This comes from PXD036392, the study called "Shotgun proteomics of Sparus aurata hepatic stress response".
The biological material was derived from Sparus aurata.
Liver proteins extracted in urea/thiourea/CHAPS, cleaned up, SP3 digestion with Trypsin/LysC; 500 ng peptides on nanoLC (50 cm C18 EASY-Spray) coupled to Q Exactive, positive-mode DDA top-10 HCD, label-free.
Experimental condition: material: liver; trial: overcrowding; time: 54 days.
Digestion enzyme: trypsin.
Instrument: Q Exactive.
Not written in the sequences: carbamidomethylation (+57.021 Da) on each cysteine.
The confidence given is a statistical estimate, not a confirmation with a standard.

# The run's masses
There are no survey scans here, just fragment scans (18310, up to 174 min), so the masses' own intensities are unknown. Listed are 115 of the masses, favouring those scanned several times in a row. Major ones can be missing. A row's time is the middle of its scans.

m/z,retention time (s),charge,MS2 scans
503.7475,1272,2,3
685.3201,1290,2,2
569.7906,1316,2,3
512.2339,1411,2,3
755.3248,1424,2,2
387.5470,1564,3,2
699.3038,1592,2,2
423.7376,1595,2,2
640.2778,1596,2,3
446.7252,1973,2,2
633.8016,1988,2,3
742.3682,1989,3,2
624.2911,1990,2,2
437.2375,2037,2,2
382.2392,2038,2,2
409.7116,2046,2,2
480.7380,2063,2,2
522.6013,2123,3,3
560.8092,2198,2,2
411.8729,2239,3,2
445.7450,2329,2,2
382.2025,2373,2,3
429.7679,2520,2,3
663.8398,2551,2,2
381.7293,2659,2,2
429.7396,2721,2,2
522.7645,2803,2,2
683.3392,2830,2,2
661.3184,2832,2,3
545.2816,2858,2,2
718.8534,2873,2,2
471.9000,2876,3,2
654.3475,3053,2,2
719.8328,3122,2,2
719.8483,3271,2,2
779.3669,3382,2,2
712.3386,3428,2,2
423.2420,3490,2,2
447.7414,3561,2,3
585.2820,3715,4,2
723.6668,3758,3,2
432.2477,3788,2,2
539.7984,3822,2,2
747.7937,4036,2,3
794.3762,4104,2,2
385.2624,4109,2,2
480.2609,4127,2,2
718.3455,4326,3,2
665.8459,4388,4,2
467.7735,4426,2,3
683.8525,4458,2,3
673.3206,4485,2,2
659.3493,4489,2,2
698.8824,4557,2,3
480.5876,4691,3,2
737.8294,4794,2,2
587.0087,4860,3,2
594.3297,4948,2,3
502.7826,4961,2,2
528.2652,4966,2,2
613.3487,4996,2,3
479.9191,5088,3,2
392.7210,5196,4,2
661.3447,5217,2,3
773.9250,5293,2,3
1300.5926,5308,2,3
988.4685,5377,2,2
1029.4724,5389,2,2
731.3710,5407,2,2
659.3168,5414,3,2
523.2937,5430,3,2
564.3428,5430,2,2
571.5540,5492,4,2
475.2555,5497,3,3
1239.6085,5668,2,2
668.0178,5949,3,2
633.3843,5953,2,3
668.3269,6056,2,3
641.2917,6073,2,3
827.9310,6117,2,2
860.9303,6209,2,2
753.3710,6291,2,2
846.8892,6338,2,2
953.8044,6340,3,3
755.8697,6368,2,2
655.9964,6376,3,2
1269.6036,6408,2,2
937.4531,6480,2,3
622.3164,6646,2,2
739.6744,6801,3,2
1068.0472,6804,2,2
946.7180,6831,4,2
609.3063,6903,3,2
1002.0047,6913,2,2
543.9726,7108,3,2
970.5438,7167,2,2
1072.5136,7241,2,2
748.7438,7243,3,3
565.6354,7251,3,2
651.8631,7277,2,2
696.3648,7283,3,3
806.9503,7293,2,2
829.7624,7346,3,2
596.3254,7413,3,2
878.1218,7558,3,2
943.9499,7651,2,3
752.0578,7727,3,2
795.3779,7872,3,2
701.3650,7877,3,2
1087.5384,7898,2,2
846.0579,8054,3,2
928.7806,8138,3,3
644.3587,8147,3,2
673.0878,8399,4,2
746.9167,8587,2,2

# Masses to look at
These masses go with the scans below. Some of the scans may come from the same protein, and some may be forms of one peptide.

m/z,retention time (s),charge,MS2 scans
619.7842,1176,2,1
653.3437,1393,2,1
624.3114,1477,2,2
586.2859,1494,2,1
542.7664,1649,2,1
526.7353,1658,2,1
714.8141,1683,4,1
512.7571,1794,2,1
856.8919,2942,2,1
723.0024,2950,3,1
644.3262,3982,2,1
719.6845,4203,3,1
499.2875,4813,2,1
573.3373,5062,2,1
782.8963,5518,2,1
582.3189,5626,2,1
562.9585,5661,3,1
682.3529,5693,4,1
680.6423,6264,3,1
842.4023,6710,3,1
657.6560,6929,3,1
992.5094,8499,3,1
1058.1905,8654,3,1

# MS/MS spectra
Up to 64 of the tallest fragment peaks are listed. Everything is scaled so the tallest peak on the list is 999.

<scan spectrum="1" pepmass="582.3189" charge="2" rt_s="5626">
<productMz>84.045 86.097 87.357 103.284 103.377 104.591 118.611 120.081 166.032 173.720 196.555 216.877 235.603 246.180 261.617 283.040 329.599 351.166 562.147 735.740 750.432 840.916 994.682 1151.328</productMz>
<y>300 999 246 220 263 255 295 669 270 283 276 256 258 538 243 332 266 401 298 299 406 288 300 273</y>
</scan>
Call: ENGLYLIDVK [55%]; else something else [45%]
From: Filamin A (flna, A0A671TL89), if the peptide is right
Ions assigned: 84.045 imm(E-H2O), 86.097 imm(L/I), 246.180 y2, 750.432 y6

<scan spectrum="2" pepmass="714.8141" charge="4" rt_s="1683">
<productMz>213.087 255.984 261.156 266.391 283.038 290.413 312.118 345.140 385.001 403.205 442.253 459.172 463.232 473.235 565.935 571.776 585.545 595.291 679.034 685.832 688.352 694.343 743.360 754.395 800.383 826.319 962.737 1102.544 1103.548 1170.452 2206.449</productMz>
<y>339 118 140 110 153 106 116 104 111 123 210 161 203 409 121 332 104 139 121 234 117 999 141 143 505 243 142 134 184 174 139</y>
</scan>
Call: APDGGPDTDATGDSPDPTSPNHTLHNNR [90%]
From: La ribonucleoprotein 1B (larp1b, A0A671XEP1)
Ions assigned: 213.087 int PD, 345.140 int DATG, 403.205 y3, 463.232 y12+++, 595.291 y10++, 685.832 y12-NH3++, 694.343 y12++, 754.395 y6, 800.383 y14++, 826.319 b9, 1102.544 y9, 1170.452 b13

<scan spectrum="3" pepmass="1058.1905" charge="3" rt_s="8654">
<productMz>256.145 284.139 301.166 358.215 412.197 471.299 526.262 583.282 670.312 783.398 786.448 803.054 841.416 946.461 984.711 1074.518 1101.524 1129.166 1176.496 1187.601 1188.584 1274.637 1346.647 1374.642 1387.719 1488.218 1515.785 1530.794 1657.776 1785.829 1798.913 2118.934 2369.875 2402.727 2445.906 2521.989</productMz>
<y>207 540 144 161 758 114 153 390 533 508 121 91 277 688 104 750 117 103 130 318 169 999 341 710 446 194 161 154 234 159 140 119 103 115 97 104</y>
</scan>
Call: VVNGEDARPYSWPWQISLQYLSGSTYR [99%]
From: Proproteinase E-like (LOC115591486, A0A671WL09)
Ions assigned: 256.145 int WP-CO, 284.139 int WP, 412.197 int PWQ, 526.262 y4, 583.282 y5, 670.312 y6, 783.398 y7, 841.416 b8, 946.461 y8, 1074.518 y9, 1101.524 b10, 1187.601 y10, 1274.637 y11, 1346.647 a12, 1374.642 b12, 1387.719 y12, 1515.785 y13, 1657.776 b14, 1785.829 b15, 1798.913 y15

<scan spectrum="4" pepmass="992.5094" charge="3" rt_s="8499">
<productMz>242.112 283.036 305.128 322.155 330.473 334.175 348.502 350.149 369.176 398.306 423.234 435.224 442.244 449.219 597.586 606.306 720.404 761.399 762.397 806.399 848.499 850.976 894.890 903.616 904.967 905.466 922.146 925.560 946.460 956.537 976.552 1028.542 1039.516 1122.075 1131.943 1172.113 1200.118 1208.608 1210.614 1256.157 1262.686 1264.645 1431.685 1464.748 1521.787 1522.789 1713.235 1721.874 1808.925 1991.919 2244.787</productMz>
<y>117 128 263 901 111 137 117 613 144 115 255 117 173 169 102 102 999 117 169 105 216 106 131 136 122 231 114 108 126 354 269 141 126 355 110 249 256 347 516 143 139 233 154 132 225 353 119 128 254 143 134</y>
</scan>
Call: WYVQGVTSFVSSLGCNTLQKPTVFTR [90%]
From: Proproteinase E-like (LOC115591486, A0A671WL09)
Ions assigned: 322.155 a2, 334.175 int SFV, 350.149 b2, 423.234 y3, 435.224 int VTSF, 449.219 b3, 720.404 y6, 761.399 y13++, 848.499 y7, 904.967 y16++, 905.466 y16++ iso1, 976.552 y8, 1122.075 y20++, 1200.118 y22++, 1464.748 y12, 1521.787 y13, 1522.789 y13 iso1, 1721.874 y15, 1808.925 y16

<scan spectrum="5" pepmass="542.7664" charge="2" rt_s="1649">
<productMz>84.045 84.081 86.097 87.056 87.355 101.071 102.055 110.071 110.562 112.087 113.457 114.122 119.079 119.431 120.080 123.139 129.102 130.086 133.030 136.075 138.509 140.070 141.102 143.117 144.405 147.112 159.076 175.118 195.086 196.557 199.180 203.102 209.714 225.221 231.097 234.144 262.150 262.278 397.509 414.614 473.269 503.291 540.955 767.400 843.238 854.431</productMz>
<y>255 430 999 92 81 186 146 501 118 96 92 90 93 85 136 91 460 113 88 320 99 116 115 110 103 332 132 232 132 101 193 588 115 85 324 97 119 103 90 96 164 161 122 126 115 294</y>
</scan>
Call: TESTYQLSR [99%]
From: Syntaxin binding protein 2 (STXBP2, A0A671X9Q9)
Ions assigned: 84.045 imm(E-H2O), 86.097 imm(L/I), 101.071 imm(Q), 102.055 imm(E), 112.087 imm(R-NH3), 136.075 imm(Y), 175.118 y1, 203.102 a2, 231.097 b2, 262.150 y2, 503.291 y4, 767.400 y6, 854.431 y7

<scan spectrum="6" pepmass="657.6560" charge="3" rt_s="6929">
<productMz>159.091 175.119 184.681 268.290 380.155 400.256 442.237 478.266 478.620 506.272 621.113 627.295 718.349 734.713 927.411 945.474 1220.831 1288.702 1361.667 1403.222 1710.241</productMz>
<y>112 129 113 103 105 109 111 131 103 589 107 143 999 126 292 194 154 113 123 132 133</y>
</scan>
Call: HTAMVSWGGVNIPDSPFR [90%]
From: Filamin A (flna, A0A671TL89)
Ions assigned: 159.091 imm(W), 175.119 y1, 506.272 y4, 627.295 b6, 718.349 y6, 927.411 b9, 945.474 y8

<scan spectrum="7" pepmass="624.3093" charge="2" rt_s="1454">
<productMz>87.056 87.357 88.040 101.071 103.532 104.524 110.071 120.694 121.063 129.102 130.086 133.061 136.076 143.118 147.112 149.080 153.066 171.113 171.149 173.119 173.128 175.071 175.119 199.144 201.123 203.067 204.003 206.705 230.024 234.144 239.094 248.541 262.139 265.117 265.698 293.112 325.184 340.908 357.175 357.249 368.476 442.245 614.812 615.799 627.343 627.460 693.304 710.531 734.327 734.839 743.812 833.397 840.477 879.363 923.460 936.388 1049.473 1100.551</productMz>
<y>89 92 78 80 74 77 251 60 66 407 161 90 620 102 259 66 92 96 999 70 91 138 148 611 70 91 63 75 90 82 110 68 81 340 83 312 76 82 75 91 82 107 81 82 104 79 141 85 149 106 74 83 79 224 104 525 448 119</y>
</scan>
Call: VVLGGESSQEDK [99%]
From: Aldehyde dehydrogenase (ALDH3B2, A0A671U6F0)
Ions assigned: 88.040 imm(D), 101.071 imm(Q), 129.102 y1-H2O, 130.086 y1-NH3, 147.112 y1, 171.149 a2, 199.144 b2, 262.139 y2, 357.175 int LGGE, 615.799 precursor-NH3++, 693.304 y6, 879.363 y8, 936.388 y9, 1049.473 y10

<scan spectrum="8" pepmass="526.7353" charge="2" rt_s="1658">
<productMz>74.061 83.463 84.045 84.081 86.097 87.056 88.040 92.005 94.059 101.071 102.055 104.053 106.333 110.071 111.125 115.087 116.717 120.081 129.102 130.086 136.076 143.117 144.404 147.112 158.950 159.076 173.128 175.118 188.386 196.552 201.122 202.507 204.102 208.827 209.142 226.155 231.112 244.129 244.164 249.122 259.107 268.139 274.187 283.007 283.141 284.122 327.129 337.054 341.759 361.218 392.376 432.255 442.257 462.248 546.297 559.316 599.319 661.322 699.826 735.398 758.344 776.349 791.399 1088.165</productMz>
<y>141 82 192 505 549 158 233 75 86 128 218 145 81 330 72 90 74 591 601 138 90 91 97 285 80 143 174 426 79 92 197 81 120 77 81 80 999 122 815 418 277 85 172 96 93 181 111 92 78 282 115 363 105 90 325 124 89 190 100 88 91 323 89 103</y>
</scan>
Call: EFDDNASVR [99%]
From: La ribonucleoprotein 1B (larp1b, A0A671XEP1)
Ions assigned: 84.045 imm(E-H2O), 87.056 imm(N), 88.040 imm(D), 102.055 a1, 120.081 imm(F), 175.118 y1, 249.122 a2, 259.107 b2-H2O, 274.187 y2, 361.218 y3, 432.255 y4, 546.297 y5, 661.322 y6, 758.344 y7-H2O, 776.349 y7

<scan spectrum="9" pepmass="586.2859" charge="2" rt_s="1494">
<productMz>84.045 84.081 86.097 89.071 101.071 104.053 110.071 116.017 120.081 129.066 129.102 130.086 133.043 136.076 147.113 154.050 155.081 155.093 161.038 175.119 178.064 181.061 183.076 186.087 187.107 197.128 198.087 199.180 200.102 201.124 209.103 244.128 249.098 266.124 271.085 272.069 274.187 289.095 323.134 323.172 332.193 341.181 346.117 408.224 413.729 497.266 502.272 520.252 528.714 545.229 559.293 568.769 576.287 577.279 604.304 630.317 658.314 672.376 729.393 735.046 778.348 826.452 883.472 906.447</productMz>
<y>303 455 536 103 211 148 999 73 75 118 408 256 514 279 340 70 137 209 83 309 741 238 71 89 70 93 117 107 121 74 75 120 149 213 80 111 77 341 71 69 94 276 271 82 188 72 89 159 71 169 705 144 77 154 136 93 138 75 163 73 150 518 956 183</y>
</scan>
Call: CQGPGLGNNVR [99%]
From: Filamin A (flna, A0A671TL89)
Ions assigned: 84.045 imm(Q-NH3), 86.097 imm(L/I), 101.071 imm(Q), 133.043 a1, 175.119 y1, 271.085 b2-H2O, 272.069 b2-NH3, 274.187 y2, 289.095 b2, 346.117 b3, 413.729 y8++, 502.272 y4, 559.293 y5, 577.279 precursor-H2O++, 672.376 y6, 729.393 y7, 826.452 y8, 883.472 y9

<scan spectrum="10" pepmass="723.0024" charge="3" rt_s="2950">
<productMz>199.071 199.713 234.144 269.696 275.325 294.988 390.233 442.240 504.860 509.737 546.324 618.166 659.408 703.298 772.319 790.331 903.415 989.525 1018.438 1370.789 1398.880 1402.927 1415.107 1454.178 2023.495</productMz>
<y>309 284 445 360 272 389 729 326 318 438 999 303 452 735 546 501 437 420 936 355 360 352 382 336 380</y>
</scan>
Call: SRGDASESLDCSNEIGVGVSK [90%]
From: Fibrillin-1 (FBN1, A0A671W1T8)
Ions assigned: 234.144 y2, 390.233 y4, 546.324 y6, 659.408 y7, 703.298 b7, 772.319 b8-H2O, 790.331 b8, 903.415 b9, 989.525 y10, 1018.438 b10

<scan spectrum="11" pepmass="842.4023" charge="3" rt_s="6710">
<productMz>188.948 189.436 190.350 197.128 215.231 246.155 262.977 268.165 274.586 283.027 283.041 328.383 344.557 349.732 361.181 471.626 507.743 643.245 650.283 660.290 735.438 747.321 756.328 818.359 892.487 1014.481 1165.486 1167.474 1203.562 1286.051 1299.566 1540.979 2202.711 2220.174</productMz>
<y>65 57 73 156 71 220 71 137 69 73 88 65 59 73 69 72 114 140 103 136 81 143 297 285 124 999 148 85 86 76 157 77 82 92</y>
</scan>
Call: FNDEHIPDSPFIVPVASPSDDAR [90%]
From: Filamin A (flna, A0A671TL89)
Ions assigned: 197.128 int VP, 246.155 y2, 268.165 int PVA, 361.181 y3, 507.743 y10++, 643.245 b5, 650.283 b11++, 660.290 y6, 747.321 y7, 756.328 b6, 818.359 y8, 1014.481 y10, 1299.566 b11

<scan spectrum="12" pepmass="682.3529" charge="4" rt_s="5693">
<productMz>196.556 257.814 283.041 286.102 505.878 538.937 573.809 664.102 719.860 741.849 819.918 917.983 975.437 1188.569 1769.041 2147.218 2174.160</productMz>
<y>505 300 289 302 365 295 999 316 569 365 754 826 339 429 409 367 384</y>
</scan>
Call: VSDTTFAGIPVTVYEPPAGGEGHLRR [60%]; else something else [40%]
From: Neutral cholesterol ester hydrolase 1 (nceh1a, A0A671WPV2), if the peptide is right
Ions assigned: 573.809 y11++, 719.860 y13++, 819.918 y15++, 917.983 y17++

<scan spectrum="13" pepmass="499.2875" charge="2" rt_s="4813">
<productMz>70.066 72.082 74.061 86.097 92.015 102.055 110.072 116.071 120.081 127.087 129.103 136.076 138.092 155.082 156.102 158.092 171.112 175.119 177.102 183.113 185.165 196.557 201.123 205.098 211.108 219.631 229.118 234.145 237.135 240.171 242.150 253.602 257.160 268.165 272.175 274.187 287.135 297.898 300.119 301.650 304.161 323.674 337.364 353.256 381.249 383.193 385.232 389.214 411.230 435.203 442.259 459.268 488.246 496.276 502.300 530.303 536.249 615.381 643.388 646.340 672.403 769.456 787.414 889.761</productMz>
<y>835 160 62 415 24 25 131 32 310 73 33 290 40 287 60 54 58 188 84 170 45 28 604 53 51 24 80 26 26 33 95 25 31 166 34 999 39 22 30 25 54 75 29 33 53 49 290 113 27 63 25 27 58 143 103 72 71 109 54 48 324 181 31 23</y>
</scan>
Call: EVPGLLDVR [99%]
From: Neutral cholesterol ester hydrolase 1 (nceh1a, A0A671WPV2)
Ions assigned: 70.066 imm(P), 72.082 imm(V), 86.097 imm(L/I), 102.055 a1, 127.087 int PG-CO, 155.082 int PG, 158.092 y1-NH3, 171.112 int GL, 175.119 y1, 201.123 a2, 211.108 b2-H2O, 229.118 b2, 257.160 y2-NH3, 268.165 int PGL, 274.187 y2, 381.249 int PGLL, 383.193 b4, 385.232 y7++, 389.214 y3, 496.276 b5, 502.300 y4, 615.381 y5, 672.403 y6, 769.456 y7

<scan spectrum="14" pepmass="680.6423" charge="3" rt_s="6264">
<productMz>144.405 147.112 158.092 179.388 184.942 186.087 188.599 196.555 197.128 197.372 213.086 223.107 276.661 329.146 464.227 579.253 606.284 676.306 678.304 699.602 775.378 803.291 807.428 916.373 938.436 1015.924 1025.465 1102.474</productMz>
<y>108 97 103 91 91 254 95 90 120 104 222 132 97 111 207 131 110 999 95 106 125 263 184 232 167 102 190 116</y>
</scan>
Call: DNHDGTYLVSYVPDMTGR [90%]
From: Filamin A (flna, A0A671TL89)
Ions assigned: 158.092 y1-NH3, 197.128 int VP, 213.086 int PD, 464.227 y4, 579.253 y5, 676.306 y6, 775.378 y7, 803.291 b7, 916.373 b8, 938.436 y8, 1025.465 y9, 1102.474 b10

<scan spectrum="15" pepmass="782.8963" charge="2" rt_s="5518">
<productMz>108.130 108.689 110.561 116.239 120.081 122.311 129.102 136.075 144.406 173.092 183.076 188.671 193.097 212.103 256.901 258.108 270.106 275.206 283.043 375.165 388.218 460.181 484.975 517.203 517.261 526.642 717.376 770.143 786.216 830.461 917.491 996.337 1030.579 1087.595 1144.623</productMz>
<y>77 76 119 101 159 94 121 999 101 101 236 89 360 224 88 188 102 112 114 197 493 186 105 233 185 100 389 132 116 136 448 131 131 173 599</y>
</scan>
Call: EAGYGGLSLSIEGPSK [99%]
From: Filamin A (flna, A0A671TL89)
Ions assigned: 129.102 y1-H2O, 136.075 imm(Y), 173.092 a2, 183.076 b2-H2O, 258.108 b3, 388.218 y4, 460.181 b5-H2O, 517.203 b6-H2O, 517.261 y5, 717.376 y7, 830.461 y8, 917.491 y9, 1030.579 y10, 1087.595 y11, 1144.623 y12

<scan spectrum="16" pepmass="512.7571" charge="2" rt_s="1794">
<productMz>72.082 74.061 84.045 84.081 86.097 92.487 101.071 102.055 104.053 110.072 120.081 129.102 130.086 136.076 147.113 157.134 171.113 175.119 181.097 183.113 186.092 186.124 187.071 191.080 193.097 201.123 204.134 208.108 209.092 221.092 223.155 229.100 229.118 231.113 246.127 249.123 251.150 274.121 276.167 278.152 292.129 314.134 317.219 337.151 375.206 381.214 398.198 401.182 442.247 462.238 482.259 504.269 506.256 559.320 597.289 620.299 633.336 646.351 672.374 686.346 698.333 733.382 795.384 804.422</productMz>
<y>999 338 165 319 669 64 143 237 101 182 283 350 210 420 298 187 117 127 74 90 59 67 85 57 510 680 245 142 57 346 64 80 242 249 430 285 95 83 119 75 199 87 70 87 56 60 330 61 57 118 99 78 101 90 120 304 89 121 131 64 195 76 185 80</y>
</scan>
Call: GYALNTETR [99%]
From: Fibrillin-1 (FBN1, A0A671W1T8)
Ions assigned: 74.061 imm(T), 84.045 imm(E-H2O), 86.097 imm(L/I), 102.055 imm(E), 136.076 imm(Y), 175.119 y1, 193.097 a2, 221.092 b2, 274.121 b3-H2O, 276.167 y2, 292.129 b3, 462.238 int YALN, 506.256 y4, 620.299 b6, 733.382 y6, 804.422 y7

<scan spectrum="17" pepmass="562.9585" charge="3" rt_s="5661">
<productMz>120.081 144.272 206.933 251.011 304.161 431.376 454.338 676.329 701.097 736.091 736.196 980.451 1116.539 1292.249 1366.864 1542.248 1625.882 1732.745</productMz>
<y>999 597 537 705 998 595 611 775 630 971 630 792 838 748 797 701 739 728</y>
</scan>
Call: NFPVIFHGVTGVDER [60%]; else something else [40%]
From: RNA helicase (MOV10, A0A671X2L5), if the peptide is right
Ions assigned: 120.081 imm(F), 304.161 y2, 676.329 y6, 1116.539 y10

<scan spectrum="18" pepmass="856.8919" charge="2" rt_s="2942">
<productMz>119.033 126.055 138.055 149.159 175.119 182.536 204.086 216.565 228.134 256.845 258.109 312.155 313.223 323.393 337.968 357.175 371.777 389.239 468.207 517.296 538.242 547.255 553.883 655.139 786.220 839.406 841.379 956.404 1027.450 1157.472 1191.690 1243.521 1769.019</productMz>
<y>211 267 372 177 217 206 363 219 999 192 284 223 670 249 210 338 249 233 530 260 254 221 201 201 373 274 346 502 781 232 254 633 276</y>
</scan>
Call: LGGLESEADYSYSGHK [90%]
From: Cathepsin F (ctsf, A0A671YBA4)
Ions assigned: 228.134 b3, 357.175 int GGLE, 841.379 y7, 956.404 y8, 1027.450 y9, 1243.521 y11

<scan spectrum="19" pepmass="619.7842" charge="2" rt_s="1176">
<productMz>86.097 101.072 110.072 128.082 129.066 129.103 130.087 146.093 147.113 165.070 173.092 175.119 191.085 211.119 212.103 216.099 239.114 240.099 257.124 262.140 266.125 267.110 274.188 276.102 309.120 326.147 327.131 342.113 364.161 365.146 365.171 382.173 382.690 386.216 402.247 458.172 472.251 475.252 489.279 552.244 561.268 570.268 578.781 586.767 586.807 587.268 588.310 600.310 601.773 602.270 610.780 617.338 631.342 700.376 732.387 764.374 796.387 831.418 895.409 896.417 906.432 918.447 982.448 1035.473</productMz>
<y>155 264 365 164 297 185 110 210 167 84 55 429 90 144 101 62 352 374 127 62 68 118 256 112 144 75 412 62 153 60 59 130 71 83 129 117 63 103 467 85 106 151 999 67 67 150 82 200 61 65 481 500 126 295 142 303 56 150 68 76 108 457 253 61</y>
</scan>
Call: QQSMM(+15.99)QSQVR [99%]
From: LIM and SH3 domain protein 1 (LASP1, A0A671W8L0)
Ions assigned: 101.072 a1, 175.119 y1, 216.099 int QS, 239.114 b2-H2O, 240.099 b2-NH3, 257.124 b2, 274.188 y2, 276.102 int M(+15.99)Q, 326.147 b3-H2O, 327.131 b3-NH3, 382.690 y6++, 402.247 y3, 458.172 b4-NH3, 472.251 y4-NH3, 489.279 y4, 600.310 y5-NH3, 610.780 precursor-H2O++, 617.338 y5, 700.376 y6-CH4SO, 764.374 y6, 831.418 y7-CH4SO, 895.409 y7, 896.417 y7 iso1, 918.447 y8-CH4SO, 982.448 y8

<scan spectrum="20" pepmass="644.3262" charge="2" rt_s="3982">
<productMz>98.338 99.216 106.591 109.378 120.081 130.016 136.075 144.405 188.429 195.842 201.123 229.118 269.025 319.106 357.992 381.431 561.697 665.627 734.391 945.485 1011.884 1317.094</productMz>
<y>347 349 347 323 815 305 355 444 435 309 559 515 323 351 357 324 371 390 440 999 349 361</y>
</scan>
Call: DLNPNVNAFQR [90%]
From: V-type proton ATPase subunit a (TCIRG1, A0A671WZC3)
Ions assigned: 120.081 imm(F), 201.123 a2, 229.118 b2, 734.391 y6, 945.485 y8

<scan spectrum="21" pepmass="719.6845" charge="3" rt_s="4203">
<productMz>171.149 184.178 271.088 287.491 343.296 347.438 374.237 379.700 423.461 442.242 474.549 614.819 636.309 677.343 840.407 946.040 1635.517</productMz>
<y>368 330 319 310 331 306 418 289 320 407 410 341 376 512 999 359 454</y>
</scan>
Call: VVTNQYNNPSSLYSSENIK [60%]; else something else [40%]
From: PDZ and LIM domain 1 (elfin) (PDLIM1, A0A671XU00), if the peptide is right
Ions assigned: 171.149 a2, 374.237 y3, 677.343 y6, 840.407 y7

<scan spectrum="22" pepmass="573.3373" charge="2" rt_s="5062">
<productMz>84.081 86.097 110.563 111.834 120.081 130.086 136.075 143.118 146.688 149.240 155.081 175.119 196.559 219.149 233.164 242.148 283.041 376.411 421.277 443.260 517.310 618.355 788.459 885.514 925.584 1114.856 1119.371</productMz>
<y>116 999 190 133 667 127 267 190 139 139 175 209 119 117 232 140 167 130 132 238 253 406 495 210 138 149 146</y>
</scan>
Call: LFPGITAATVR [99%]
From: asparaginase (ASPG, A0A671UXT4)
Ions assigned: 86.097 imm(L/I), 120.081 imm(F), 155.081 int PG, 175.119 y1, 233.164 a2, 443.260 y9++, 517.310 y5, 618.355 y6, 788.459 y8, 885.514 y9

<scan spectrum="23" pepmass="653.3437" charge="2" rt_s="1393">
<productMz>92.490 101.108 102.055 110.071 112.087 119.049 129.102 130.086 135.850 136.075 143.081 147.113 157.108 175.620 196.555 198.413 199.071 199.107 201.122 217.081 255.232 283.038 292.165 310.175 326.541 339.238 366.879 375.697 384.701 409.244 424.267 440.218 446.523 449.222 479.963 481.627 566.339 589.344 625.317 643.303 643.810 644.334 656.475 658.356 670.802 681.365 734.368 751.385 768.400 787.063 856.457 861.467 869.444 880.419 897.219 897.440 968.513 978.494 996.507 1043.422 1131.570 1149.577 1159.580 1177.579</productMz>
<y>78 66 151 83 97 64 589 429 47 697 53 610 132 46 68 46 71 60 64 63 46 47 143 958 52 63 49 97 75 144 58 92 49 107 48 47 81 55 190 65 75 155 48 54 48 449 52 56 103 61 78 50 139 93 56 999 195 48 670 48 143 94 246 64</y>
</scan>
Call: RPAVAADSEVYK [99%]
From: PDZ and LIM domain 1 (elfin) (PDLIM1, A0A671XU00)
Ions assigned: 101.108 imm(K), 102.055 imm(E), 112.087 imm(R-NH3), 129.102 y1-H2O, 130.086 y1-NH3, 136.075 imm(Y), 143.081 int AA, 147.113 y1, 199.071 int SE-H2O, 217.081 int SE, 292.165 y2-H2O, 310.175 y2, 375.697 b8-H2O++, 384.701 b8++, 409.244 y3, 424.267 b4, 440.218 b9-H2O++, 449.222 b9++, 566.339 b6, 625.317 y5, 644.334 precursor-H2O++, 681.365 b7, 768.400 b8, 869.444 a9, 880.419 b9-NH3, 897.440 b9, 968.513 a10, 978.494 b10-H2O, 996.507 b10, 1131.570 y11-H2O, 1149.577 y11, 1159.580 b11

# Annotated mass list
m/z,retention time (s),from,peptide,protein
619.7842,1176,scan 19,QQSMM(+15.99)QSQVR,LASP1
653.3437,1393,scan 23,RPAVAADSEVYK,PDLIM1
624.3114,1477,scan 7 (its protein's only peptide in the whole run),VVLGGESSQEDK,ALDH3B2 (rests on one peptide)
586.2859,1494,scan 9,CQGPGLGNNVR,flna
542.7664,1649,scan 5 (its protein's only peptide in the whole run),TESTYQLSR,STXBP2 (rests on one peptide)
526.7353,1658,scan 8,EFDDNASVR,larp1b
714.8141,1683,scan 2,APDGGPDTDATGDSPDPTSPNHTLHNNR,larp1b
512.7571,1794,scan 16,GYALNTETR,FBN1
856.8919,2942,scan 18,LGGLESEADYSYSGHK,ctsf
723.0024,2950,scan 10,SRGDASESLDCSNEIGVGVSK,FBN1
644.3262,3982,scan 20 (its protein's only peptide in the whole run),DLNPNVNAFQR,TCIRG1 (rests on one peptide)
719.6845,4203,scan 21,VVTNQYNNPSSLYSSENIK (uncertain),"PDLIM1, if the peptide is right"
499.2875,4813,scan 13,EVPGLLDVR,nceh1a
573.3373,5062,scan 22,LFPGITAATVR,ASPG
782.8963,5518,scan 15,EAGYGGLSLSIEGPSK,flna
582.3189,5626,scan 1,ENGLYLIDVK (uncertain),"flna, if the peptide is right"
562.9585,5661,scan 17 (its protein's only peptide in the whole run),NFPVIFHGVTGVDER (uncertain),"MOV10, if the peptide is right (rests on one peptide)"
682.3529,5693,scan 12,VSDTTFAGIPVTVYEPPAGGEGHLRR (uncertain),"nceh1a, if the peptide is right"
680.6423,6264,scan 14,DNHDGTYLVSYVPDMTGR,flna
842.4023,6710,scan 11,FNDEHIPDSPFIVPVASPSDDAR,flna
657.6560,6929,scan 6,HTAMVSWGGVNIPDSPFR,flna
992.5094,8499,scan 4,WYVQGVTSFVSSLGCNTLQKPTVFTR,Proproteinase E-like (A0A671WL09)
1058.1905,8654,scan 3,VVNGEDARPYSWPWQISLQYLSGSTYR,Proproteinase E-like (A0A671WL09)

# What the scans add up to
- Scans 2 and 8: 2 peptides of La ribonucleoprotein 1B (larp1b, A0A671XEP1). These scans cover residues 261-288 and 302-310 of its 1107 residues.
- Scans 3 and 4: 2 peptides of Proproteinase E-like (LOC115591486, A0A671WL09). These scans cover residues 29-55 and 227-252 of its 267 residues.
- Scans 6, 9, 11, 14 and 15: 5 peptides of Filamin A (flna, A0A671TL89). These scans cover residues 745-762, 1386-1396, 1530-1547, 1991-2006 and 2228-2250 of its 2561 residues. Scan 1 may belong here too.
- Scans 10 and 16: 2 peptides of Fibrillin-1 (FBN1, A0A671W1T8). These scans cover residues 1515-1535 and 1612-1620 of its 2800 residues.